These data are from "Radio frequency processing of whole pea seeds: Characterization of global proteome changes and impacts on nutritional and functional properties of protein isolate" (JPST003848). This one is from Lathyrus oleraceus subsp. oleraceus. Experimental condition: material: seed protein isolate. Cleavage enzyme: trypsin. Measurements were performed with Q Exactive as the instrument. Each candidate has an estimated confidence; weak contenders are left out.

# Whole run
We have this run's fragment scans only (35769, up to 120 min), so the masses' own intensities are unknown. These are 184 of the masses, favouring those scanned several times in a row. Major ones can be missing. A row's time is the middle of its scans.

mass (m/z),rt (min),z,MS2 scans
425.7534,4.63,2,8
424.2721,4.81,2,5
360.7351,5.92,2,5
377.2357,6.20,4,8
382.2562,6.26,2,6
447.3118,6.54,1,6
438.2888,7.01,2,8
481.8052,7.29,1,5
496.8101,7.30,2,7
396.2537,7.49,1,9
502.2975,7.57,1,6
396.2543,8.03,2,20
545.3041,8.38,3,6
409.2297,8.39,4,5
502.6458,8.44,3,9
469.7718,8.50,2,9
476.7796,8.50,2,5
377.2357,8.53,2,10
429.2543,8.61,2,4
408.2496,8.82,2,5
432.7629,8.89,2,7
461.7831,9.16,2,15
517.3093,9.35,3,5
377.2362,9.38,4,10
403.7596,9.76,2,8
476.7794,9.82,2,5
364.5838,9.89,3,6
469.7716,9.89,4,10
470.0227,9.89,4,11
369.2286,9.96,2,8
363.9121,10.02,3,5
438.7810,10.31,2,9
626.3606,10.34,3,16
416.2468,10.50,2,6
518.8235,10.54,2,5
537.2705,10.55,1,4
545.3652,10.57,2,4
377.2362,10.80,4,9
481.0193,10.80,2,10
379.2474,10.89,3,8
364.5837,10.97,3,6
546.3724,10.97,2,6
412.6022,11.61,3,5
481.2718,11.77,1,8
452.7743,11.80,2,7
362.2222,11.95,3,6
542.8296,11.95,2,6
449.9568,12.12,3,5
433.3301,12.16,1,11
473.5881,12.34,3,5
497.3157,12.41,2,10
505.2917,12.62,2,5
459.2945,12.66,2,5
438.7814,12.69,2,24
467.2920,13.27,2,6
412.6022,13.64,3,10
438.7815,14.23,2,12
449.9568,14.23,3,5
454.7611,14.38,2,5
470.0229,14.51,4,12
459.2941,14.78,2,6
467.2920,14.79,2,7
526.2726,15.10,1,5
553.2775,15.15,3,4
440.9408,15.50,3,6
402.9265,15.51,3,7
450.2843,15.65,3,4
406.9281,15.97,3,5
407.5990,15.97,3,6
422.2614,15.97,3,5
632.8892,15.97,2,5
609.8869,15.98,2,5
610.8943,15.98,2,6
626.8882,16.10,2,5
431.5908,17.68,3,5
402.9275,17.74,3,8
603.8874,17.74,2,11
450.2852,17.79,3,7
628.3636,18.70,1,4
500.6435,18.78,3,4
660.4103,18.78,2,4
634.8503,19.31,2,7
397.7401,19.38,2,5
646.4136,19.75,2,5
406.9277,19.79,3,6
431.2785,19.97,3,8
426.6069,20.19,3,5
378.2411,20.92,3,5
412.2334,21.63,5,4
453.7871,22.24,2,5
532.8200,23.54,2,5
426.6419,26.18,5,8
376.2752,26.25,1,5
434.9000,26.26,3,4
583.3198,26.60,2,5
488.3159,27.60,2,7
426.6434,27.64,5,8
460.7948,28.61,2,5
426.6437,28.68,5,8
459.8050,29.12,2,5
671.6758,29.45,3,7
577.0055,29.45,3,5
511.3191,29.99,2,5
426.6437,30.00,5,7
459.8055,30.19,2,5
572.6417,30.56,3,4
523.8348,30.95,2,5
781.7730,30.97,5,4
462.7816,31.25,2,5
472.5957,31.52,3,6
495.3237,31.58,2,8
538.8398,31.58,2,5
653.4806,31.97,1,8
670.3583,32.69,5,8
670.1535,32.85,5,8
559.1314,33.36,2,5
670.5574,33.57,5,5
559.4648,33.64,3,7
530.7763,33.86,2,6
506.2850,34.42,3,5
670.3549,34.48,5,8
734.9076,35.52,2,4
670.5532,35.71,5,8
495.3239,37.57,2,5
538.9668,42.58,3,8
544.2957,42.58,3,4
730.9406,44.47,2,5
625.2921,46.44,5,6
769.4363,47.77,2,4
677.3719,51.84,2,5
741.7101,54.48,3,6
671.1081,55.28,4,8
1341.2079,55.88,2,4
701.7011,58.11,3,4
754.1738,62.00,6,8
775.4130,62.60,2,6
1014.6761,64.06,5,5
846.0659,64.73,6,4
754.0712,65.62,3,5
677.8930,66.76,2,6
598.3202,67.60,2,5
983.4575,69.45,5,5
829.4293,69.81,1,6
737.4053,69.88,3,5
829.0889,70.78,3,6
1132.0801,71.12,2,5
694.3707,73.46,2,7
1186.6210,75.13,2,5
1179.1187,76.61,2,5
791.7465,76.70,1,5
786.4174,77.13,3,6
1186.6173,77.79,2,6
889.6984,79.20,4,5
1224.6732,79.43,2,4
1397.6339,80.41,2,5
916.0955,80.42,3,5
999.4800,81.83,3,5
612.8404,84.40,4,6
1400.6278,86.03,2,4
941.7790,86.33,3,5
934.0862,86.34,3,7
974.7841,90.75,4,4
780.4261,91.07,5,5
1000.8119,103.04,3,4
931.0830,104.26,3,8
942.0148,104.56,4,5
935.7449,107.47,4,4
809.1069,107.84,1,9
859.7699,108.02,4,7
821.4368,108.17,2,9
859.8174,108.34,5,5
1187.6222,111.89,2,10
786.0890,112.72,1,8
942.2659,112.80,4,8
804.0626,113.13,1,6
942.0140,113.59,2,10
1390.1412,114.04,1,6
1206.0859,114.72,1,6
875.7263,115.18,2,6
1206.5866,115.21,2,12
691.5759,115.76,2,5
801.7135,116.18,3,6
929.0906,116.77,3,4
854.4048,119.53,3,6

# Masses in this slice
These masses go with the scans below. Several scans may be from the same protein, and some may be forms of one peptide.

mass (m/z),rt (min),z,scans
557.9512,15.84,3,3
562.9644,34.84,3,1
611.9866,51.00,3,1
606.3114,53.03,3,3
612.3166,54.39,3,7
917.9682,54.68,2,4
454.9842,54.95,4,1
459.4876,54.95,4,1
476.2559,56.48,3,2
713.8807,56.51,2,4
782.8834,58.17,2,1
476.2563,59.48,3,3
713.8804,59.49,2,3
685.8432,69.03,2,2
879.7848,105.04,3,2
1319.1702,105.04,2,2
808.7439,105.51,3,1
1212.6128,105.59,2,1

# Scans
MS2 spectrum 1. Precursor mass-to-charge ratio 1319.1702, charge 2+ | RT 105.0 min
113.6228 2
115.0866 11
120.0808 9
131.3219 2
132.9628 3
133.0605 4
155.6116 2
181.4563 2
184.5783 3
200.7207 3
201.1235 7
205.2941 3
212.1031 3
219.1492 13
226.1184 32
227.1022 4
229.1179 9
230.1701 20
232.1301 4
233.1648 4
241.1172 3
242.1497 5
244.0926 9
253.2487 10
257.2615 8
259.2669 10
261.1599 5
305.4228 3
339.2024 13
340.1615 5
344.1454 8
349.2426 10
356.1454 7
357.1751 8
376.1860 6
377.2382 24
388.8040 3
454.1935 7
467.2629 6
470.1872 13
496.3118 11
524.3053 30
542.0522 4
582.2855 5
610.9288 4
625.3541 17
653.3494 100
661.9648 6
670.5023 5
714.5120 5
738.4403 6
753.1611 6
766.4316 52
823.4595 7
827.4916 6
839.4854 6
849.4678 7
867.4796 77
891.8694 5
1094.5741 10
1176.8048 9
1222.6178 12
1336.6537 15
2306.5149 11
Call: [TMT6plex]-FFEITPEENPQLQDLDIFVN
Match probability: 0.90
Next best: nothing close
Protein: a variant or close relative of Vicilin (P13918)
Fragment ions:
- 653.3494: b3
- 867.4796: b5
- 766.4316: b4
- 226.1184: PQ internal
- 524.3053: b2
- 377.2382: b1
- 230.1701: intact tag
- 625.3541: a3
- 1336.6537: b9
- 339.2024: PQL internal
- 470.1872: PEEN internal
- 1222.6178: b8
- 496.3118: a2
- 349.2426: a1
- 120.0808: immonium F
- 229.1179: DL internal
- 244.0926: EN internal
- 357.1751: LQD internal
- 344.1454: DLD internal
- 849.4678: b5-H2O
- 201.1235: DL-CO internal
- 356.1454: PEE internal
- 467.2629: PQLQ internal
- 738.4403: a4
- 376.1860: DIF internal
- 839.4854: a5
- 582.2855: PQLQD internal
- 261.1599: IF internal
- 340.1615: NPQ internal
- 242.1497: QL internal
- 227.1022: PE internal
- 232.1301: y2
- 233.1648: IF-CO internal
- 133.0605: y1
- 212.1031: NP internal

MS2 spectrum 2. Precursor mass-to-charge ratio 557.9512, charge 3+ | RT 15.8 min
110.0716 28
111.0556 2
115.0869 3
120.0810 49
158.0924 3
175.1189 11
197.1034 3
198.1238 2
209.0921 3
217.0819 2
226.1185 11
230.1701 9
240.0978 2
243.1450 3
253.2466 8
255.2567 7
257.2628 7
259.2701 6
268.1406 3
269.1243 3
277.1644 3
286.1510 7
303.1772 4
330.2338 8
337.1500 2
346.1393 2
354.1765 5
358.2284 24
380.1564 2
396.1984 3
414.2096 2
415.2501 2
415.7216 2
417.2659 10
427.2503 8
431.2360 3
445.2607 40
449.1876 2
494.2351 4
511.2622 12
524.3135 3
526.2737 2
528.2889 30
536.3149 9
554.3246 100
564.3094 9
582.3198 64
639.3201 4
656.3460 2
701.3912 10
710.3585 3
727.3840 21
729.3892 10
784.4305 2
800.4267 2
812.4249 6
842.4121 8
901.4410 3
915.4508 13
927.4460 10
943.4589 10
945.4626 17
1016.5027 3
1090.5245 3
Call: [TMT6plex]-QSHFTDAQPQQR
Match probability: 0.99
Next best: nothing close
Protein: a variant or close relative of Vicilin (P13918)
Fragment ions:
- 554.3246: a3
- 582.3198: b3
- 120.0810: immonium F
- 445.2607: b2
- 528.2889: y4
- 110.0716: immonium H
- 358.2284: b1
- 727.3840: y6
- 945.4626: b6
- 511.2622: y4-NH3
- 175.1189: y1
- 226.1185: QP internal
- 927.4460: b6-H2O
- 943.4589: y8
- 701.3912: a4
- 417.2659: a2
- 729.3892: b4
- 564.3094: b3-H2O
- 230.1701: intact tag
- 330.2338: a1
- 842.4121: y7
- 427.2503: b2-H2O
- 286.1510: y2-NH3
- 812.4249: b5-H2O
- 354.1765: QPQ internal
- 639.3201: y5-NH3
- 303.1772: y2
- 431.2360: y3
- 158.0924: y1-NH3
- 1016.5027: b7
- 1090.5245: y9
- 710.3585: y6-NH3
- 656.3460: y5
- 415.7216: b5(2+)
- 217.0819: TD internal
- 414.2096: y3-NH3
- 198.1238: QP-CO internal

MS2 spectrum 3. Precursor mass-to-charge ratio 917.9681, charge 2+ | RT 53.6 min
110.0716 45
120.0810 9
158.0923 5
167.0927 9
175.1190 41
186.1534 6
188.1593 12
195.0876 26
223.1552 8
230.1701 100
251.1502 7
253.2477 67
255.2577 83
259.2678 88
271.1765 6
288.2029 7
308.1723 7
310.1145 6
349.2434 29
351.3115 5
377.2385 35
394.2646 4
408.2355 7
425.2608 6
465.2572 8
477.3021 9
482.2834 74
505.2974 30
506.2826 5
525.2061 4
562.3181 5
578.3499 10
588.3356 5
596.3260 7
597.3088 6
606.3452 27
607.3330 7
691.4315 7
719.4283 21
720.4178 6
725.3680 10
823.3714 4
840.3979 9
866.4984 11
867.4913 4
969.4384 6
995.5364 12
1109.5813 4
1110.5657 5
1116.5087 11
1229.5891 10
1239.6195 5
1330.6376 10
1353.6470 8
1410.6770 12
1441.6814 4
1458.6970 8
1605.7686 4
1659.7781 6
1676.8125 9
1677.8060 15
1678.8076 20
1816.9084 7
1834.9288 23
Call: [TMT6plex]-FQTLFEN[Deamidated]ENGHIR
Match probability: 0.55
Next best: [TMT6plex]-FQTLFENEN[Deamidated]GHIR, probability 0.45
Protein: Vicilin (P13918)
Fragment ions (top candidate):
- 230.1701: intact tag
- 482.2834: y4
- 110.0716: immonium H
- 175.1190: y1
- 377.2385: b1
- 505.2974: b2
- 349.2434: a1
- 606.3452: b3
- 195.0876: GH internal
- 1834.9288: precursor
- 719.4283: b4
- 995.5364: b6
- 1410.6770: b10
- 1116.5087: y9
- 866.4984: b5
- 1330.6376: y11
- 578.3499: a3
- 1229.5891: y10
- 725.3680: y6
- 477.3021: a2
- 120.0810: immonium F
- 840.3979: y7
- 167.0927: GH-CO internal
- 1458.6970: y12
- 1353.6470: b9
- 223.1552: HI-CO internal
- 465.2572: y4-NH3
- 251.1502: HI internal
- 691.4315: a4
- 308.1723: GHI internal
- 288.2029: y2
- 408.2355: y3-NH3
- 596.3260: y5
- 271.1765: y2-NH3
- 425.2608: y3
- 969.4384: y8
- 158.0923: y1-NH3
- 1110.5657: b7
- 588.3356: b3-H2O
- 1239.6195: b8
- 823.3714: y7-NH3
- 1441.6814: y12-NH3

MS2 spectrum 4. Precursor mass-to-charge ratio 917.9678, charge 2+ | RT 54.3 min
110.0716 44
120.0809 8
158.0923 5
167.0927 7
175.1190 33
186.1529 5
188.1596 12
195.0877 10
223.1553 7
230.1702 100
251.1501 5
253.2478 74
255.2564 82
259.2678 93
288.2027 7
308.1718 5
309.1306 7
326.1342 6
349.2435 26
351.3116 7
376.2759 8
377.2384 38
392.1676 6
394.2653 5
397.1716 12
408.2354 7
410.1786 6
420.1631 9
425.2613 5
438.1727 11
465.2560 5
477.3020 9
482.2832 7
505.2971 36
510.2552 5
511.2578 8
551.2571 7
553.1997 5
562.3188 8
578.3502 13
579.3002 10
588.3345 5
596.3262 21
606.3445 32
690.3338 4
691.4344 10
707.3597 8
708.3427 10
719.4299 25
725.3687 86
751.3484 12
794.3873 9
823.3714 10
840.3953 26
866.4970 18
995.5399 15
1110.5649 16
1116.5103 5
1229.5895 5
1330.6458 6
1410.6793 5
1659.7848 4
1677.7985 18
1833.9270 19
Call: [TMT6plex]-FQTLFEN[Deamidated]ENGHIR
Match probability: 0.99
Next best: nothing close
Protein: Vicilin (P13918)
Fragment ions:
- 230.1702: intact tag
- 725.3687: y6
- 110.0716: immonium H
- 377.2384: b1
- 505.2971: b2
- 175.1190: y1
- 606.3445: b3
- 840.3953: y7
- 349.2435: a1
- 719.4299: b4
- 596.3262: y5
- 866.4970: b5
- 1110.5649: b7
- 995.5399: b6
- 578.3502: a3
- 438.1727: ENGH internal
- 691.4344: a4
- 708.3427: y6-NH3
- 579.3002: y5-NH3
- 195.0877: GH internal
- 823.3714: y7-NH3
- 477.3020: a2
- 707.3597: y6-H2O
- 120.0809: immonium F
- 408.2354: y3-NH3
- 309.1306: NGH internal
- 482.2832: y4
- 167.0927: GH-CO internal
- 288.2027: y2
- 223.1553: HI-CO internal
- 1330.6458: y11
- 425.2613: y3
- 251.1501: HI internal
- 588.3345: b3-H2O
- 1116.5103: y9
- 1229.5895: y10
- 308.1718: GHI internal
- 158.0923: y1-NH3
- 1410.6793: b10
- 465.2560: y4-NH3

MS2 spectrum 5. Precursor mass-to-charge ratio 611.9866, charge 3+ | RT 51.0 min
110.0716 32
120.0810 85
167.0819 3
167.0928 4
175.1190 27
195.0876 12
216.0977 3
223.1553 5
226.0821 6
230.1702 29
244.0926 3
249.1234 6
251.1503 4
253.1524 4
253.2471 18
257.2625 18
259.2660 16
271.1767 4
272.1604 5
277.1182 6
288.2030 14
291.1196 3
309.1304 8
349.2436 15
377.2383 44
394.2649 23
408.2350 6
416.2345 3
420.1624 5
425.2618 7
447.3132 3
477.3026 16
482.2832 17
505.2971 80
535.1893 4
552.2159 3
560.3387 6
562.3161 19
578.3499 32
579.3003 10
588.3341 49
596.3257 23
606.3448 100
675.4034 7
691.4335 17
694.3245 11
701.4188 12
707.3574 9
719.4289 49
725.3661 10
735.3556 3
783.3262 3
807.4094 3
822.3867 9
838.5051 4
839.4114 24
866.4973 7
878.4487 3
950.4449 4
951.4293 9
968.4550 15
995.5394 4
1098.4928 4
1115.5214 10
Relative to scan 4, this peptide measures about 0.98 Da lighter. Recurring here: scan 4's b5, b6, y1, y2, y3, y4, y5 and y6. Shifted by that mass: that scan's y7 to 839.4114, y9 to 1115.5214.
Call: [TMT6plex]-FQTLFENENGHIR
Match probability: 0.99
Next best: nothing close
Protein: Vicilin (P13918)
Fragment ions:
- 606.3448: b3
- 120.0810: immonium F
- 505.2971: b2
- 719.4289: b4
- 588.3341: b3-H2O
- 377.2383: b1
- 110.0716: immonium H
- 578.3499: a3
- 230.1702: intact tag
- 175.1190: y1
- 839.4114: y7
- 596.3257: y5
- 482.2832: y4
- 691.4335: a4
- 477.3026: a2
- 349.2436: a1
- 968.4550: y8
- 288.2030: y2
- 701.4188: b4-H2O
- 195.0876: GH internal
- 725.3661: y6
- 1115.5214: y9
- 579.3003: y5-NH3
- 707.3574: y6-H2O
- 822.3867: y7-NH3
- 951.4293: y8-NH3
- 309.1304: NGH internal
- 866.4973: b5
- 425.2618: y3
- 249.1234: FE-CO internal
- 408.2350: y3-NH3
- 277.1182: FE internal
- 226.0821: EN-H2O internal
- 223.1553: HI-CO internal
- 167.0928: GH-CO internal
- 950.4449: y8-H2O
- 271.1767: y2-NH3
- 995.5394: b6
- 251.1503: HI internal
- 1098.4928: y9-NH3
- 838.5051: a5
- 244.0926: EN internal
- 216.0977: EN-CO internal

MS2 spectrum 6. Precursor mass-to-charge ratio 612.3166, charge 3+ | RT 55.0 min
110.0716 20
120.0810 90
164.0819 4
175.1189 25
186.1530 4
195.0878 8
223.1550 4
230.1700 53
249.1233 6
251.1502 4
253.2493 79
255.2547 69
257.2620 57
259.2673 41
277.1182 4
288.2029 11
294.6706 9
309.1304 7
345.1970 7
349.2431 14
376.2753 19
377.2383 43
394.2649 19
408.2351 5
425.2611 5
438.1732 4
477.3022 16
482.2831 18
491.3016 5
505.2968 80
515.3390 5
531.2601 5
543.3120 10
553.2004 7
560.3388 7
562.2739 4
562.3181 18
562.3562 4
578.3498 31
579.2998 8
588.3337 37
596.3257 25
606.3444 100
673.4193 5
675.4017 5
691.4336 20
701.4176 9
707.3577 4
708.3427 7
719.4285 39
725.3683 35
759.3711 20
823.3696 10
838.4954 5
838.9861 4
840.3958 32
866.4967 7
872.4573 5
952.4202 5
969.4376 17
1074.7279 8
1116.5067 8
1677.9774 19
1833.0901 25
Same neutral mass as scan 4, in a different charge state. Shared peaks include that scan's y1, y2, y3, y4, y5, y6, y7 and y9.
Call: [TMT6plex]-FQTLFEN[Deamidated]ENGHIR
Match probability: 0.99
Next best: nothing close
Protein: Vicilin (P13918)
Fragment ions:
- 606.3444: b3
- 120.0810: immonium F
- 505.2968: b2
- 230.1700: intact tag
- 377.2383: b1
- 719.4285: b4
- 588.3337: b3-H2O
- 725.3683: y6
- 840.3958: y7
- 578.3498: a3
- 175.1189: y1
- 596.3257: y5
- 691.4336: a4
- 110.0716: immonium H
- 482.2831: y4
- 969.4376: y8
- 477.3022: a2
- 349.2431: a1
- 288.2029: y2
- 823.3696: y7-NH3
- 701.4176: b4-H2O
- 195.0878: GH internal
- 1116.5067: y9
- 579.2998: y5-NH3
- 309.1304: NGH internal
- 866.4967: b5
- 708.3427: y6-NH3
- 249.1233: FE-CO internal
- 408.2351: y3-NH3
- 425.2611: y3
- 952.4202: y8-NH3
- 251.1502: HI internal
- 223.1550: HI-CO internal
- 438.1732: ENGH internal
- 277.1182: FE internal
- 707.3577: y6-H2O

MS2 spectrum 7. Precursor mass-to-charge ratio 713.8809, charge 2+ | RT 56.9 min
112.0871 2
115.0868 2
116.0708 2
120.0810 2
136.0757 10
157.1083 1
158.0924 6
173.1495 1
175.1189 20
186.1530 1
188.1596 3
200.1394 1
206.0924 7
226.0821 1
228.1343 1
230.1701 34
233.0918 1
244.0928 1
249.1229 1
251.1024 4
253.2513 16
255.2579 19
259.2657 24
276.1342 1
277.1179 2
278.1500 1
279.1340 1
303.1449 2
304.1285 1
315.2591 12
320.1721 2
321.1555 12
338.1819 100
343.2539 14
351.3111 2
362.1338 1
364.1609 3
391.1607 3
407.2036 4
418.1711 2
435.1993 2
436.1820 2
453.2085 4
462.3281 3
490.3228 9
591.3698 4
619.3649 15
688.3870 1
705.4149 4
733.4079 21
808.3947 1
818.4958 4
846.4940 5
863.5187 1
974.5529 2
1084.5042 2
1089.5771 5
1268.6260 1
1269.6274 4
Call: [TMT6plex]-IFENLQN[Deamidated]YR
Match probability: 0.50
Next best: [TMT6plex]-LFENLQN[Deamidated]YR, probability 0.50
Protein: Vicilin (P13918) (or a close relative)
Fragment ions (top candidate):
- 338.1819: y2
- 230.1701: intact tag
- 733.4079: b4
- 175.1189: y1
- 619.3649: b3
- 343.2539: b1
- 315.2591: a1
- 321.1555: y2-NH3
- 136.0757: immonium Y
- 490.3228: b2
- 158.0924: y1-NH3
- 846.4940: b5
- 1089.5771: b7
- 453.2085: y3
- 818.4958: a5
- 591.3698: a3
- 705.4149: a4
- 391.1607: FEN internal
- 462.3281: a2
- 120.0810: immonium F
- 277.1179: FE internal
- 1084.5042: y8
- 435.1993: y3-H2O
- 436.1820: y3-NH3
- 974.5529: b6
- 320.1721: y2-H2O
- 112.0871: immonium R-NH3
- 244.0928: EN internal
- 808.3947: y6
- 228.1343: NL internal
- 226.0821: EN-H2O internal
- 200.1394: NL-CO internal
- 157.1083: y1-H2O
- 249.1229: FE-CO internal

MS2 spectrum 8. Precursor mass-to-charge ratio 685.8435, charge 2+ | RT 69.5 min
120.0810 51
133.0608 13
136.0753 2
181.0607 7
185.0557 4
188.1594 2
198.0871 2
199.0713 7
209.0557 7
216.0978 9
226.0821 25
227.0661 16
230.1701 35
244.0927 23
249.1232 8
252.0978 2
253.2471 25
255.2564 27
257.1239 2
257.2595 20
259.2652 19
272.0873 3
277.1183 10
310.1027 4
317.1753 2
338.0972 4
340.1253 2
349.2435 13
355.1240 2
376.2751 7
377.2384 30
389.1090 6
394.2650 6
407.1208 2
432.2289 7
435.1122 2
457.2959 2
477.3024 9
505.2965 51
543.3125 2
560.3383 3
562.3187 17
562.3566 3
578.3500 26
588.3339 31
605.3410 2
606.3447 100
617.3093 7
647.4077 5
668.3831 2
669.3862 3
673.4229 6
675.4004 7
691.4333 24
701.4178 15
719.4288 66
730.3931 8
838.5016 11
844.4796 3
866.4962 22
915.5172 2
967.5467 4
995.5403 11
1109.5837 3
Compared with scan 5, this peptide measures about 463.27 Da lighter. Shared peaks include that scan's b1, b2, b3, b4, b5 and b6. Shifted by that mass: that scan's y5 to 133.0608 (y1 here).
Call: [TMT6plex]-FQTLFENEN
Match probability: 0.99
Next best: nothing close
Protein: Vicilin (P13918)
Fragment ions:
- 606.3447: b3
- 719.4288: b4
- 120.0810: immonium F
- 505.2965: b2
- 230.1701: intact tag
- 588.3339: b3-H2O
- 377.2384: b1
- 578.3500: a3
- 691.4333: a4
- 244.0927: y2-H2O
- 866.4962: b5
- 701.4178: b4-H2O
- 349.2435: a1
- 133.0608: y1
- 995.5403: b6
- 838.5016: a5
- 277.1183: FE internal
- 477.3024: a2
- 249.1232: FE-CO internal
- 967.5467: a6
- 1109.5837: b7

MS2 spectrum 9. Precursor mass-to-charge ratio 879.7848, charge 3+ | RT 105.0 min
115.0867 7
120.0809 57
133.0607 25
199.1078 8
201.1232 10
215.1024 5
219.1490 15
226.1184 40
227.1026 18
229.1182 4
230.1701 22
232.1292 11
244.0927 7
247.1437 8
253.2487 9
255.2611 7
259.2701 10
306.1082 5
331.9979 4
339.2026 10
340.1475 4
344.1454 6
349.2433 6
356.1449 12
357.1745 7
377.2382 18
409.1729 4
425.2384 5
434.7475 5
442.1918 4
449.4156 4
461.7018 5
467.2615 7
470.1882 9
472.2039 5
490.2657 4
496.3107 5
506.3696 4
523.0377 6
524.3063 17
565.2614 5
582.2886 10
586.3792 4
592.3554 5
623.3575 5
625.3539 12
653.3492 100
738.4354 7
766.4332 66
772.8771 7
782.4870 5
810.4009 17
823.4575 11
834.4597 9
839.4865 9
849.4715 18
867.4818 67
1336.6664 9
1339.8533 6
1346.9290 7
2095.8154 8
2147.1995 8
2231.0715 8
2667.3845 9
Same neutral mass as scan 1, in a different charge state and at about the same time. The peaks in common include that scan's b1, b2, b3, b4, b5, b9, y1 and y2.
Call: [TMT6plex]-FFEITPEENPQLQDLDIFVN
Match probability: 0.90
Next best: nothing close
Protein: a variant or close relative of Vicilin (P13918)
Fragment ions:
- 653.3492: b3
- 867.4818: b5
- 766.4332: b4
- 120.0809: immonium F
- 226.1184: PQ internal
- 133.0607: y1
- 230.1701: intact tag
- 377.2382: b1
- 227.1026: PE internal
- 849.4715: b5-H2O
- 524.3063: b2
- 219.1490: FV-CO internal
- 356.1449: PEE internal
- 625.3539: a3
- 232.1292: y2
- 201.1232: DL-CO internal
- 582.2886: PQLQD internal
- 339.2026: PQL internal
- 839.4865: a5
- 1336.6664: b9
- 470.1882: PEEN internal
- 199.1078: TP internal
- 247.1437: FV internal
- 467.2615: PQLQ internal
- 738.4354: a4
- 244.0927: EN internal
- 357.1745: LQD internal
- 344.1454: DLD internal
- 349.2433: a1
- 496.3107: a2
- 472.2039: QDLD internal
- 215.1024: y2-NH3
- 229.1182: DL internal

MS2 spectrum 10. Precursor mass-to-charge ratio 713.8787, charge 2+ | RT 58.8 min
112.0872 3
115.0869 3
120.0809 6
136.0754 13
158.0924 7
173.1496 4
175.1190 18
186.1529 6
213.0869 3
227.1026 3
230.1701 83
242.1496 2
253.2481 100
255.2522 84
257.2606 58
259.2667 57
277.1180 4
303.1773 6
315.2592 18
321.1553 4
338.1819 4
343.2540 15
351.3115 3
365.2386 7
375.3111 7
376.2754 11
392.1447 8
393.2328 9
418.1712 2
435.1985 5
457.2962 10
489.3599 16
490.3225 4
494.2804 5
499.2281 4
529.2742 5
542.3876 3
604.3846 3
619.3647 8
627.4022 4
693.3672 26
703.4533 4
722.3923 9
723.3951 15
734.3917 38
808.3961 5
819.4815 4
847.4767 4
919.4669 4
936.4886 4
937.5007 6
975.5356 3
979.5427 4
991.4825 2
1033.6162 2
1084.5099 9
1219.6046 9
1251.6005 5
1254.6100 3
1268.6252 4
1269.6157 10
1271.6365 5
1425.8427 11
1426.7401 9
Call: [TMT6plex]-IFEN[Deamidated]LQNYR
Match probability: 0.50
Next best: [TMT6plex]-LFEN[Deamidated]LQNYR, probability 0.50
Protein: Vicilin (P13918) (or a close relative)
Fragment ions (top candidate):
- 230.1701: intact tag
- 734.3917: b4
- 693.3672: y5
- 175.1190: y1
- 315.2592: a1
- 343.2540: b1
- 136.0754: immonium Y
- 1084.5099: y8
- 392.1447: FEN[Deamidated] internal
- 619.3647: b3
- 158.0924: y1-NH3
- 120.0809: immonium F
- 435.1985: y3-NH3
- 808.3961: y6
- 847.4767: b5
- 490.3225: b2
- 338.1819: y2
- 819.4815: a5
- 321.1553: y2-NH3
- 975.5356: b6
- 112.0872: immonium R-NH3

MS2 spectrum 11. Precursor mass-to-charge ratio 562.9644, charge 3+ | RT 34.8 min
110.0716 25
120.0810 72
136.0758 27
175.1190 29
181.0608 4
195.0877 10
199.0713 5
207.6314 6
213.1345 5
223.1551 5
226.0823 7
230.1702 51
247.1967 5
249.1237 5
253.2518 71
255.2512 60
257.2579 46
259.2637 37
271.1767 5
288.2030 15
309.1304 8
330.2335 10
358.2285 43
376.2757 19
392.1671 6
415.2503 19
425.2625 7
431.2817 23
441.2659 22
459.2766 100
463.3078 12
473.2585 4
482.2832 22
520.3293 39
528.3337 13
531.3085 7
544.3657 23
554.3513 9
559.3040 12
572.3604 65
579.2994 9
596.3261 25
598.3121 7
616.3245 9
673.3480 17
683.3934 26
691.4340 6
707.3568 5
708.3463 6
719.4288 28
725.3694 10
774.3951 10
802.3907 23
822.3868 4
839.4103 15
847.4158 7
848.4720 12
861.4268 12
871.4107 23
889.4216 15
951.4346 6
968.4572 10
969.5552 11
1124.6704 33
Against scan 5, the neutral mass is about 147.07 Da lighter. Recurring here: that scan's y1, y2, y3, y4, y5, y6, y7 and y8. Moved by the same mass: that scan's b2 to 358.2285 (b1 here), b3 to 459.2766 (b2 here), b4 to 572.3604 (b3 here), b5 to 719.4288 (b4 here), b6 to 848.4720 (b5 here).
Call: [TMT6plex]-QTLFENENGHIR
Match probability: 0.99
Next best: nothing close
Protein: Vicilin (P13918)
Fragment ions:
- 459.2766: b2
- 120.0810: immonium F
- 572.3604: b3
- 230.1702: intact tag
- 358.2285: b1
- 175.1190: y1
- 719.4288: b4
- 110.0716: immonium H
- 596.3261: y5
- 544.3657: a3
- 431.2817: a2
- 441.2659: b2-H2O
- 482.2832: y4
- 288.2030: y2
- 839.4103: y7
- 848.4720: b5
- 725.3694: y6
- 968.4572: y8
- 195.0877: GH internal
- 330.2335: a1
- 554.3513: b3-H2O
- 579.2994: y5-NH3
- 309.1304: NGH internal
- 425.2625: y3
- 691.4340: a4
- 951.4346: y8-NH3
- 708.3463: y6-NH3
- 707.3568: y6-H2O
- 271.1767: y2-NH3
- 213.1345: y3(2+)
- 822.3868: y7-NH3

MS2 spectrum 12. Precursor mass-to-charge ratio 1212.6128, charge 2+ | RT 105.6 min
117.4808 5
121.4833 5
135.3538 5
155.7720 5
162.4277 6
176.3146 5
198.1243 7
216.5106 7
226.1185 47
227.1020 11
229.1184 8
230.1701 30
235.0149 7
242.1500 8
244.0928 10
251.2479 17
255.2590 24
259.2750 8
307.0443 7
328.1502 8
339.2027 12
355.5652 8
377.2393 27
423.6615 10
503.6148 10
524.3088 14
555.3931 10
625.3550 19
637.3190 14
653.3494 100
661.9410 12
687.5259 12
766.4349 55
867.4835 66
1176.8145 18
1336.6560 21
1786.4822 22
Relative to scan 1, the neutral mass is about 213.11 Da lighter. Recurring here: scan 1's b1, b2, b3, b4, b5 and b9.
Call: [TMT6plex]-FFEITPEENPQLQDLDIF
Match probability: 0.85
Next best: anything else, probability 0.15
Protein: a variant or close relative of Vicilin (P13918)
Fragment ions:
- 653.3494: b3
- 867.4835: b5
- 766.4349: b4
- 226.1185: PQ internal
- 230.1701: intact tag
- 377.2393: b1
- 1336.6560: b9
- 625.3550: a3
- 524.3088: b2
- 339.2027: PQL internal
- 227.1020: PE internal
- 244.0928: EN internal
- 229.1184: DL internal
- 328.1502: TPE internal
- 242.1500: QL internal
- 198.1243: PQ-CO internal

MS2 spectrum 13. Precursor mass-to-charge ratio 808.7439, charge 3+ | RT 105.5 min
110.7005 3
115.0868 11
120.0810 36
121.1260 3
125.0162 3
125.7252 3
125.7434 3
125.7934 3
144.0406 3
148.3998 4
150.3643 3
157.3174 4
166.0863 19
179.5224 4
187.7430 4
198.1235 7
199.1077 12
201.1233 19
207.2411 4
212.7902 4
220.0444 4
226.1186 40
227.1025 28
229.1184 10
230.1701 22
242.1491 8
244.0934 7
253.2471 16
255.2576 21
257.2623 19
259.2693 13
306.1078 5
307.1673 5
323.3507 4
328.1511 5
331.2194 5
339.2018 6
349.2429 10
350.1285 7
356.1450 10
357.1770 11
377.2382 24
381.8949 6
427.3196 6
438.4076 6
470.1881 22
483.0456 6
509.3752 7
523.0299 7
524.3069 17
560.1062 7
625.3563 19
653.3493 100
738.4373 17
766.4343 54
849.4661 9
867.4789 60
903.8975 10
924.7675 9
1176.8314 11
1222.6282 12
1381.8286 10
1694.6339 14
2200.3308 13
The same neutral mass as scan 12, at another charge and at about the same time. Recurring here: that scan's b1, b2, b3, b4 and b5.
Call: [TMT6plex]-FFEITPEENPQLQDLDIF
Match probability: 0.90
Next best: nothing close
Protein: a variant or close relative of Vicilin (P13918)
Fragment ions:
- 653.3493: b3
- 867.4789: b5
- 766.4343: b4
- 226.1186: PQ internal
- 120.0810: immonium F
- 227.1025: PE internal
- 377.2382: b1
- 230.1701: intact tag
- 470.1881: PEEN internal
- 166.0863: y1
- 625.3563: a3
- 201.1233: DL-CO internal
- 738.4373: a4
- 524.3069: b2
- 1222.6282: b8
- 199.1077: TP internal
- 357.1770: LQD internal
- 229.1184: DL internal
- 356.1450: PEE internal
- 349.2429: a1
- 849.4661: b5-H2O
- 242.1491: QL internal
- 244.0934: EN internal
- 198.1235: PQ-CO internal
- 339.2018: PQL internal
- 328.1511: TPE internal

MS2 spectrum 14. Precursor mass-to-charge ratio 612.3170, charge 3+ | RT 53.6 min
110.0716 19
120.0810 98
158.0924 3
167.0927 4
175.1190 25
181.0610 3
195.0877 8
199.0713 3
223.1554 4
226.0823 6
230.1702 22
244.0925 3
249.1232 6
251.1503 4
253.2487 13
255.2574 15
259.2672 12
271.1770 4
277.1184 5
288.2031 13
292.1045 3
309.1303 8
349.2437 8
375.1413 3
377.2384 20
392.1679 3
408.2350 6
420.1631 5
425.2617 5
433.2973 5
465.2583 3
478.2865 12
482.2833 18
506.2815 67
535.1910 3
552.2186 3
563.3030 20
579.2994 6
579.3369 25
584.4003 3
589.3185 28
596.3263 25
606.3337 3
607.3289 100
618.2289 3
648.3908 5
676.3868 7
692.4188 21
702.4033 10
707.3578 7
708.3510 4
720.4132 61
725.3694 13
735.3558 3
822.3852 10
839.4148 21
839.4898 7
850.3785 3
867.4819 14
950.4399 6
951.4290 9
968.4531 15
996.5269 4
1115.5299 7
Same precursor as scan 6. A modification may sit on another residue here, which would move the fragments between the two sites. Recurring here: scan 6's b1, y1, y2, y3, y4, y5 and y6.
Call: [TMT6plex]-FQ[Deamidated]TLFENENGHIR
Match probability: 0.99
Next best: nothing close
Protein: Vicilin (P13918)
Fragment ions:
- 607.3289: b3
- 120.0810: immonium F
- 506.2815: b2
- 720.4132: b4
- 589.3185: b3-H2O
- 596.3263: y5
- 175.1190: y1
- 579.3369: a3
- 230.1702: intact tag
- 839.4148: y7
- 692.4188: a4
- 377.2384: b1
- 110.0716: immonium H
- 482.2833: y4
- 968.4531: y8
- 867.4819: b5
- 288.2031: y2
- 725.3694: y6
- 478.2865: a2
- 702.4033: b4-H2O
- 822.3852: y7-NH3
- 951.4290: y8-NH3
- 349.2437: a1
- 195.0877: GH internal
- 309.1303: NGH internal
- 839.4898: a5
- 1115.5299: y9
- 707.3578: y6-H2O
- 249.1232: FE-CO internal
- 226.0823: EN-H2O internal
- 579.2994: y5-NH3
- 408.2350: y3-NH3
- 950.4399: y8-H2O
- 277.1184: FE internal
- 425.2617: y3
- 167.0927: GH-CO internal
- 223.1554: HI-CO internal
- 251.1503: HI internal
- 996.5269: b6
- 271.1770: y2-NH3
- 244.0925: EN internal
- 465.2583: y4-NH3
- 158.0924: y1-NH3

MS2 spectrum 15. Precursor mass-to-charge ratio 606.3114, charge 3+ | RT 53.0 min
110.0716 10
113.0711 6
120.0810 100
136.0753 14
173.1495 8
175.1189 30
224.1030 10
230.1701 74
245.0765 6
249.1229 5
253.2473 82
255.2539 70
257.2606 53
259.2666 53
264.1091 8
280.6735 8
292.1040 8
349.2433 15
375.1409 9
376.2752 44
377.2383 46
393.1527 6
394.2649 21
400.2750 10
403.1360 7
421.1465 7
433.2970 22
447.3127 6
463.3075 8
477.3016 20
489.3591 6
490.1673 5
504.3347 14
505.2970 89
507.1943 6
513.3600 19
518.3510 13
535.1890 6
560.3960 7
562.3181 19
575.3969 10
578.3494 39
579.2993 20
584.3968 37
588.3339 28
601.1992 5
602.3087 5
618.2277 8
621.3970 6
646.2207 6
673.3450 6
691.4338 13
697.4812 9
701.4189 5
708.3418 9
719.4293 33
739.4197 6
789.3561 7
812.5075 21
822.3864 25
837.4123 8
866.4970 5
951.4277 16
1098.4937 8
Compared with scan 5, the neutral mass is about 17.03 Da lighter. Shared peaks include that scan's b1, b2, b4, b5 and y1. Moved by the same mass: that scan's y5 to 579.2993, y6 to 708.3418, y7 to 822.3864, y8 to 951.4277, y9 to 1098.4937.
Call: [TMT6plex]-FQTLFENEN[Ammonia-loss]GHIR
Match probability: 0.65
Next best: [TMT6plex]-FQTLFEN[Ammonia-loss]ENGHIR, probability 0.05; anything else, probability 0.30
Protein: Vicilin (P13918), if the peptide is right
Fragment ions (top candidate):
- 120.0810: immonium F
- 505.2970: b2
- 230.1701: intact tag
- 377.2383: b1
- 578.3494: a3
- 719.4293: b4
- 175.1189: y1
- 588.3339: b3-H2O
- 822.3864: y7
- 477.3016: a2
- 579.2993: y5
- 951.4277: y8
- 349.2433: a1
- 691.4338: a4
- 110.0716: immonium H
- 708.3418: y6
- 1098.4937: y9
- 292.1040: N[Ammonia-loss]GH internal
- 421.1465: EN[Ammonia-loss]GH internal
- 701.4189: b4-H2O
- 866.4970: b5

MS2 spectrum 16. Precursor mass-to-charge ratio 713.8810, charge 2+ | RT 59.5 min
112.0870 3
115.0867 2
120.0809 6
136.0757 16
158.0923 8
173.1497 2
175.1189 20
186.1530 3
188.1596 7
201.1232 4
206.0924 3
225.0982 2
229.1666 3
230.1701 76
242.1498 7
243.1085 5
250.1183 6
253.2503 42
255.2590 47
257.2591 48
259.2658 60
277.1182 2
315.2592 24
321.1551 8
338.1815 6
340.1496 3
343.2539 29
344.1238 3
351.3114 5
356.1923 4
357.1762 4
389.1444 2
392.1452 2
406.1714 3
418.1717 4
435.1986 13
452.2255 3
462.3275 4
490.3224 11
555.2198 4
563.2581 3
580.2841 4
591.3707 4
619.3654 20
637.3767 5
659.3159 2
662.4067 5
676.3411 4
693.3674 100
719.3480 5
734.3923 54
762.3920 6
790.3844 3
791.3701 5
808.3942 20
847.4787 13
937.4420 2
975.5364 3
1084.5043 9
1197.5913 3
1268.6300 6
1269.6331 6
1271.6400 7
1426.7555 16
Call: [TMT6plex]-IFEN[Deamidated]LQNYR
Match probability: 0.50
Next best: [TMT6plex]-LFEN[Deamidated]LQNYR, probability 0.50
Protein: Vicilin (P13918) (or a close relative)
Fragment ions (top candidate):
- 693.3674: y5
- 230.1701: intact tag
- 734.3923: b4
- 343.2539: b1
- 315.2592: a1
- 808.3942: y6
- 175.1189: y1
- 619.3654: b3
- 136.0757: immonium Y
- 1426.7555: precursor
- 847.4787: b5
- 435.1986: y3-NH3
- 490.3224: b2
- 1084.5043: y8
- 158.0923: y1-NH3
- 321.1551: y2-NH3
- 242.1498: LQ internal
- 338.1815: y2
- 120.0809: immonium F
- 243.1085: QN internal
- 791.3701: y6-NH3
- 356.1923: LQN internal
- 676.3411: y5-NH3
- 591.3707: a3
- 357.1762: N[Deamidated]LQ internal
- 580.2841: y4
- 462.3275: a2
- 563.2581: y4-NH3
- 452.2255: y3
- 406.1714: QNY internal
- 112.0870: immonium R-NH3
- 975.5364: b6
- 277.1182: FE internal
- 392.1452: FEN[Deamidated] internal
- 937.4420: y7

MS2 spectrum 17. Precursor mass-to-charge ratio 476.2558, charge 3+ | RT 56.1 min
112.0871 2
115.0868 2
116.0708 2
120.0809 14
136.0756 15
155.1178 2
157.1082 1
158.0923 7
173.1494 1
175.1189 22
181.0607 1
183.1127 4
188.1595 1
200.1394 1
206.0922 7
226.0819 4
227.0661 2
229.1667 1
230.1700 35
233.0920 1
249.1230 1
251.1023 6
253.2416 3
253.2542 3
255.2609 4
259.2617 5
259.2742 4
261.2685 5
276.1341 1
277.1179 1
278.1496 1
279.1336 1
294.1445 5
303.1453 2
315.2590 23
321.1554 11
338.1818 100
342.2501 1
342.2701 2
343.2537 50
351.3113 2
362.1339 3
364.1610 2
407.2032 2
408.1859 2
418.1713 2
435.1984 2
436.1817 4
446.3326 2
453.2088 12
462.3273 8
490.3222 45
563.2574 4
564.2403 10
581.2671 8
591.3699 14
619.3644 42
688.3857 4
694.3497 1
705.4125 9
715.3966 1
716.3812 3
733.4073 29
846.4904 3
Call: [TMT6plex]-IFENLQN[Deamidated]YR
Match probability: 0.50
Next best: [TMT6plex]-LFENLQN[Deamidated]YR, probability 0.50
Protein: Vicilin (P13918) (or a close relative)
Fragment ions (top candidate):
- 338.1818: y2
- 343.2537: b1
- 490.3222: b2
- 619.3644: b3
- 230.1700: intact tag
- 733.4073: b4
- 315.2590: a1
- 175.1189: y1
- 136.0756: immonium Y
- 120.0809: immonium F
- 591.3699: a3
- 453.2088: y3
- 321.1554: y2-NH3
- 564.2403: y4-NH3
- 705.4125: a4
- 462.3273: a2
- 581.2671: y4
- 158.0923: y1-NH3
- 436.1817: y3-NH3
- 563.2574: y4-H2O
- 716.3812: b4-NH3
- 846.4904: b5
- 112.0871: immonium R-NH3
- 435.1984: y3-H2O
- 157.1082: y1-H2O
- 249.1230: FE-CO internal
- 277.1179: FE internal
- 715.3966: b4-H2O
- 694.3497: y5

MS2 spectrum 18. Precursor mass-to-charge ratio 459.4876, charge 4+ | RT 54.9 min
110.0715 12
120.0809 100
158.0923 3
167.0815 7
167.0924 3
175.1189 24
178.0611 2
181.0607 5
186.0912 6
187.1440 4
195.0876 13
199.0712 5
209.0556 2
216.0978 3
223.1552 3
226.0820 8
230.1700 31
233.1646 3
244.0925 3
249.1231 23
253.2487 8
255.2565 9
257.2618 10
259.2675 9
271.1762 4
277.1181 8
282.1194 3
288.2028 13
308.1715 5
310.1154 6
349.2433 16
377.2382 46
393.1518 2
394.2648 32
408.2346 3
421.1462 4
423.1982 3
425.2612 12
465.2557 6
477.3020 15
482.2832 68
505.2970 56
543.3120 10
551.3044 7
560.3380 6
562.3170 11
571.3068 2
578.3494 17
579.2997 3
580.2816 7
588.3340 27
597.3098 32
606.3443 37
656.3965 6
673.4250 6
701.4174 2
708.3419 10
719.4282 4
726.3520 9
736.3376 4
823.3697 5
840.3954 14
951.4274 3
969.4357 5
The same neutral mass as scan 4, at another charge. A modification may sit on another residue here, which would move the fragments between the two sites. Recurring here: that scan's b2, b3, b4, y1, y2, y3, y4 and y7.
Call: [TMT6plex]-FQTLFENEN[Deamidated]GHIR
Match probability: 0.99
Next best: nothing close
Protein: Vicilin (P13918)
Fragment ions:
- 120.0809: immonium F
- 482.2832: y4
- 505.2970: b2
- 377.2382: b1
- 606.3443: b3
- 597.3098: y5
- 230.1700: intact tag
- 588.3340: b3-H2O
- 175.1189: y1
- 249.1231: FE-CO internal
- 578.3494: a3
- 349.2433: a1
- 477.3020: a2
- 840.3954: y7
- 195.0876: GH internal
- 288.2028: y2
- 110.0715: immonium H
- 425.2612: y3
- 708.3419: y6-H2O
- 726.3520: y6
- 277.1181: FE internal
- 226.0820: EN-H2O internal
- 580.2816: y5-NH3
- 465.2557: y4-NH3
- 310.1154: N[Deamidated]GH internal
- 969.4357: y8
- 823.3697: y7-NH3
- 308.1715: GHI internal
- 719.4282: b4
- 271.1762: y2-NH3
- 216.0978: EN-CO internal
- 951.4274: y8-H2O
- 244.0925: EN internal
- 408.2346: y3-NH3
- 167.0924: GH-CO internal
- 423.1982: N[Deamidated]GHI internal
- 158.0923: y1-NH3
- 701.4174: b4-H2O

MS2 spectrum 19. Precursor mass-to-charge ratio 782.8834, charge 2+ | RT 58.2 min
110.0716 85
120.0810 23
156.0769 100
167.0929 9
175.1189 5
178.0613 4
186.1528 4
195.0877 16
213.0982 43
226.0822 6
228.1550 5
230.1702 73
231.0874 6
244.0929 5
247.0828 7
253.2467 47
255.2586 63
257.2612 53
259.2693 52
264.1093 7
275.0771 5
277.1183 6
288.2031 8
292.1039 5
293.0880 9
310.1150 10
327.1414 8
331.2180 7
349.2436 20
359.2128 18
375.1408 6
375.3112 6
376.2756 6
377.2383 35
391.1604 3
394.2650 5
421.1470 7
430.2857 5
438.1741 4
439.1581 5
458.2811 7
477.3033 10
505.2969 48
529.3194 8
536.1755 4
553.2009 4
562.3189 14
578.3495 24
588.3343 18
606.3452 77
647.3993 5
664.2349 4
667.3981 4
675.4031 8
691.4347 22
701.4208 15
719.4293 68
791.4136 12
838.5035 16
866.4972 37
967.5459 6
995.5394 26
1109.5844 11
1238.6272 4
Compared with scan 8, the neutral mass is about 194.08 Da heavier. Recurring here: that scan's b1, b2, b3, b4, b5, b6 and b7. Moved by the same mass: scan 8's y1 to 327.1414 (y3 here).
Call: [TMT6plex]-FQTLFENENGH
Match probability: 0.99
Next best: nothing close
Protein: Vicilin (P13918)
Fragment ions:
- 156.0769: y1
- 110.0716: immonium H
- 606.3452: b3
- 230.1702: intact tag
- 719.4293: b4
- 505.2969: b2
- 213.0982: y2
- 866.4972: b5
- 377.2383: b1
- 995.5394: b6
- 578.3495: a3
- 120.0810: immonium F
- 691.4347: a4
- 349.2436: a1
- 588.3343: b3-H2O
- 838.5035: a5
- 195.0877: y2-H2O
- 701.4208: b4-H2O
- 1109.5844: b7
- 477.3033: a2
- 310.1150: y3-NH3
- 327.1414: y3
- 277.1183: FE internal
- 967.5459: a6
- 226.0822: EN-H2O internal
- 244.0929: EN internal
- 439.1581: y4-NH3
- 1238.6272: b8
- 438.1741: y4-H2O
- 553.2009: y5-NH3
- 391.1604: FEN internal

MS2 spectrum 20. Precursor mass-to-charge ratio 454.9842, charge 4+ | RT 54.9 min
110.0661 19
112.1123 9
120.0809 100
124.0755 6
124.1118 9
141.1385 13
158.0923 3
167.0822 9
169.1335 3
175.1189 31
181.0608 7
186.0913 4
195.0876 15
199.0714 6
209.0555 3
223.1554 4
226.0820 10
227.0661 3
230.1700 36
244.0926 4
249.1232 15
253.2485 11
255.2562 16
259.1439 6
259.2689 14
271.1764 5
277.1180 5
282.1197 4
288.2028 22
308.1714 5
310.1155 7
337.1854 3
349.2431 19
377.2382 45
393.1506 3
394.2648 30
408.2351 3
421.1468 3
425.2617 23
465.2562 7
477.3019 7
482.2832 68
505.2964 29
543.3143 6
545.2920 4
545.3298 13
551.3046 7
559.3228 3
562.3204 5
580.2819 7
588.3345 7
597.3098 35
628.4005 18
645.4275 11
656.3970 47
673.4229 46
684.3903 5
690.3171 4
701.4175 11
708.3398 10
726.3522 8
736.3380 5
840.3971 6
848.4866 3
Relative to scan 5, this peptide measures about 17.03 Da lighter. Shared peaks include scan 5's b1, b2, y1, y2, y3 and y4. Shifted by that mass: scan 5's y6 to 708.3398.
Call: [TMT6plex]-FQTLFENEN[Ammonia-loss]GHIR
Match probability: 0.55
Next best: [TMT6plex]-FQTLFEN[Ammonia-loss]ENGHIR, probability 0.20; anything else, probability 0.25
Protein: Vicilin (P13918), if the peptide is right
Fragment ions (top candidate):
- 120.0809: immonium F
- 482.2832: y4
- 377.2382: b1
- 230.1700: intact tag
- 175.1189: y1
- 505.2964: b2
- 425.2617: y3
- 288.2028: y2
- 349.2431: a1
- 249.1232: FE-CO internal
- 195.0876: GH internal
- 701.4175: b4-H2O
- 226.0820: EN-H2O internal
- 708.3398: y6
- 465.2562: y4-NH3
- 477.3019: a2
- 588.3345: b3-H2O
- 199.0714: EN[Ammonia-loss]-CO internal
- 308.1714: GHI internal
- 271.1764: y2-NH3
- 277.1180: FE internal
- 244.0926: EN internal
- 848.4866: b5-H2O
- 421.1468: EN[Ammonia-loss]GH internal
- 408.2351: y3-NH3
- 209.0555: EN[Ammonia-loss]-H2O internal
- 158.0923: y1-NH3
- 227.0661: EN[Ammonia-loss] internal

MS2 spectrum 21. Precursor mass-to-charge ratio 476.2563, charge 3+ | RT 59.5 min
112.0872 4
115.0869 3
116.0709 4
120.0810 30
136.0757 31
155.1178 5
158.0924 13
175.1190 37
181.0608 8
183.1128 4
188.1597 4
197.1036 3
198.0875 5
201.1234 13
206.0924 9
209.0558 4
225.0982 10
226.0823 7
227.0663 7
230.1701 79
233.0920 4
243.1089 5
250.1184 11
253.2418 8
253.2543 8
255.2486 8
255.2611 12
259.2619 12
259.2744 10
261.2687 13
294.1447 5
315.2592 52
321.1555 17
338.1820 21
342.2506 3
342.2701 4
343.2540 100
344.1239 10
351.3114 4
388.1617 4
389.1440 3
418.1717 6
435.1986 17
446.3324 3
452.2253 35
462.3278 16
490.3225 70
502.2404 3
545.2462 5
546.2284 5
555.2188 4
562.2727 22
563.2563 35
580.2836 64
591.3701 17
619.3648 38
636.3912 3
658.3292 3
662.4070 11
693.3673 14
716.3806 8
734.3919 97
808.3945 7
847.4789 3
Call: [TMT6plex]-IFEN[Deamidated]LQNYR
Match probability: 0.50
Next best: [TMT6plex]-LFEN[Deamidated]LQNYR, probability 0.50
Protein: Vicilin (P13918) (or a close relative)
Fragment ions (top candidate):
- 343.2540: b1
- 734.3919: b4
- 230.1701: intact tag
- 490.3225: b2
- 580.2836: y4
- 315.2592: a1
- 619.3648: b3
- 175.1190: y1
- 452.2253: y3
- 563.2563: y4-NH3
- 136.0757: immonium Y
- 120.0810: immonium F
- 562.2727: y4-H2O
- 338.1820: y2
- 435.1986: y3-NH3
- 321.1555: y2-NH3
- 591.3701: a3
- 462.3278: a2
- 693.3673: y5
- 158.0924: y1-NH3
- 716.3806: b4-H2O
- 808.3945: y6
- 243.1089: QN internal
- 112.0872: immonium R-NH3
- 847.4789: b5

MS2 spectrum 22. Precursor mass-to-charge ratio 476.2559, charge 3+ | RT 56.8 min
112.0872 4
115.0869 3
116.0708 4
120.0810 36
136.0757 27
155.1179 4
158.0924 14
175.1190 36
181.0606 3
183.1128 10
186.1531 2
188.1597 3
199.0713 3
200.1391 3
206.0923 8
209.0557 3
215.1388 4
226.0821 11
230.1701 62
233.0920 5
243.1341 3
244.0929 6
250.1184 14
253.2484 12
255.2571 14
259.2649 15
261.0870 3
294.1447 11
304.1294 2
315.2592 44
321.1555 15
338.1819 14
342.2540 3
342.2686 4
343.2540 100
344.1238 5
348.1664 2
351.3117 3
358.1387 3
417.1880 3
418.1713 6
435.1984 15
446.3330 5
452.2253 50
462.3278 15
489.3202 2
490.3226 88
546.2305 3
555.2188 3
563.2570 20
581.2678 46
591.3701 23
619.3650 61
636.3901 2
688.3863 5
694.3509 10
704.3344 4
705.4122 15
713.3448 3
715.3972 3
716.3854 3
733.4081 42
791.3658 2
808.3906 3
Call: [TMT6plex]-IFENLQ[Deamidated]NYR
Match probability: 0.50
Next best: [TMT6plex]-LFENLQ[Deamidated]NYR, probability 0.50
Protein: Vicilin (P13918) (or a close relative)
Fragment ions (top candidate):
- 343.2540: b1
- 490.3226: b2
- 230.1701: intact tag
- 619.3650: b3
- 452.2253: y3
- 581.2678: y4
- 315.2592: a1
- 733.4081: b4
- 175.1190: y1
- 120.0810: immonium F
- 136.0757: immonium Y
- 591.3701: a3
- 563.2570: y4-H2O
- 705.4122: a4
- 435.1984: y3-NH3
- 321.1555: y2-NH3
- 462.3278: a2
- 338.1819: y2
- 158.0924: y1-NH3
- 226.0821: EN-H2O internal
- 694.3509: y5
- 244.0929: EN internal
- 112.0872: immonium R-NH3
- 215.1388: LQ[Deamidated]-CO internal
- 808.3906: y6
- 243.1341: LQ[Deamidated] internal
- 716.3854: b4-NH3
- 715.3972: b4-H2O
- 791.3658: y6-NH3

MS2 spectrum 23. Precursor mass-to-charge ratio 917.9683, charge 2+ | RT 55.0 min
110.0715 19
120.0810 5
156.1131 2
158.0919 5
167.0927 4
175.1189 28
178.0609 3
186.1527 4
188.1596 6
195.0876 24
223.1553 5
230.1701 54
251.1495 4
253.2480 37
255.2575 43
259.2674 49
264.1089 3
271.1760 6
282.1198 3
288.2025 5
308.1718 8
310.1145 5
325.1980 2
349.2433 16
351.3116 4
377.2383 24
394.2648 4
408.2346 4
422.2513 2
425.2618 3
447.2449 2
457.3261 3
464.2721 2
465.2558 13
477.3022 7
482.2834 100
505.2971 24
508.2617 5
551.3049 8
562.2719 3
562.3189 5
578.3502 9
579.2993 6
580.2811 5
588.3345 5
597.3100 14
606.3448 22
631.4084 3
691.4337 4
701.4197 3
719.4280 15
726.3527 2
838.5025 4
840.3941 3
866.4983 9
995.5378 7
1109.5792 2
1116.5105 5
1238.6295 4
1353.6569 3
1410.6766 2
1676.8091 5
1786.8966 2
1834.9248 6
The same neutral mass as scan 18, in a different charge state and at about the same time. The peaks in common include scan 18's b4, y1, y2, y3, y4, y5, y6 and y7.
Call: [TMT6plex]-FQTLFENEN[Deamidated]GHIR
Match probability: 0.99
Next best: nothing close
Protein: Vicilin (P13918)
Fragment ions:
- 482.2834: y4
- 230.1701: intact tag
- 175.1189: y1
- 195.0876: GH internal
- 377.2383: b1
- 505.2971: b2
- 606.3448: b3
- 110.0715: immonium H
- 349.2433: a1
- 719.4280: b4
- 597.3100: y5
- 465.2558: y4-NH3
- 866.4983: b5
- 578.3502: a3
- 308.1718: GHI internal
- 477.3022: a2
- 995.5378: b6
- 1834.9248: precursor
- 271.1760: y2-NH3
- 580.2811: y5-NH3
- 310.1145: N[Deamidated]GH internal
- 288.2025: y2
- 588.3345: b3-H2O
- 223.1553: HI-CO internal
- 1116.5105: y9
- 158.0919: y1-NH3
- 120.0810: immonium F
- 167.0927: GH-CO internal
- 838.5025: a5
- 408.2346: y3-NH3
- 691.4337: a4
- 251.1495: HI internal
- 1238.6295: b8
- 1353.6569: b9
- 840.3941: y7
- 701.4197: b4-H2O
- 425.2618: y3
- 1410.6766: b10
- 1109.5792: b7
- 464.2721: y4-H2O
- 726.3527: y6

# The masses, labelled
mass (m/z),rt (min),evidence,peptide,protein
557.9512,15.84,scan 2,[TMT6plex]-QSHFTDAQPQQR,a variant or close relative of Vicilin (P13918)
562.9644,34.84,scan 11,[TMT6plex]-QTLFENENGHIR,Vicilin (P13918)
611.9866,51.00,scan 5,[TMT6plex]-FQTLFENENGHIR,Vicilin (P13918)
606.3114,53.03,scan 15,[TMT6plex]-FQTLFENEN[Ammonia-loss]GHIR (uncertain),"Vicilin (P13918), if the peptide is right"
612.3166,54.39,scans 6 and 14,[TMT6plex]-FQTLFEN[Deamidated]ENGHIR,Vicilin (P13918)
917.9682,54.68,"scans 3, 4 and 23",[TMT6plex]-FQTLFEN[Deamidated]ENGHIR,Vicilin (P13918)
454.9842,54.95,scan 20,[TMT6plex]-FQTLFENEN[Ammonia-loss]GHIR (uncertain),"Vicilin (P13918), if the peptide is right"
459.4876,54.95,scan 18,[TMT6plex]-FQTLFENEN[Deamidated]GHIR,Vicilin (P13918)
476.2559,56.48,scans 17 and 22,[TMT6plex]-IFENLQN[Deamidated]YR (I or L uncertain),Vicilin (P13918) (or a close relative)
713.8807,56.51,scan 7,[TMT6plex]-IFENLQN[Deamidated]YR (I or L uncertain),Vicilin (P13918) (or a close relative)
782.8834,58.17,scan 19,[TMT6plex]-FQTLFENENGH,Vicilin (P13918)
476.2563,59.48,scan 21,[TMT6plex]-IFEN[Deamidated]LQNYR (I or L uncertain),Vicilin (P13918) (or a close relative)
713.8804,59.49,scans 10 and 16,[TMT6plex]-IFEN[Deamidated]LQNYR (I or L uncertain),Vicilin (P13918) (or a close relative)
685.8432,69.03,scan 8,[TMT6plex]-FQTLFENEN,Vicilin (P13918)
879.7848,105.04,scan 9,[TMT6plex]-FFEITPEENPQLQDLDIFVN,a variant or close relative of Vicilin (P13918)
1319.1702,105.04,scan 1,[TMT6plex]-FFEITPEENPQLQDLDIFVN,a variant or close relative of Vicilin (P13918)
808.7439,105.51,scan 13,[TMT6plex]-FFEITPEENPQLQDLDIF,a variant or close relative of Vicilin (P13918)
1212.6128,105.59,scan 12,[TMT6plex]-FFEITPEENPQLQDLDIF,a variant or close relative of Vicilin (P13918)

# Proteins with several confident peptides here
- Scans 1, 2, 3, 4, 5, 6, 7, 8, 9, 10, 11, 12, 13, 14, 16, 17, 18, 19, 21, 22 and 23: 8 peptides of Vicilin (P13918) or of its close relatives. Scans 15 and 20 may belong here too.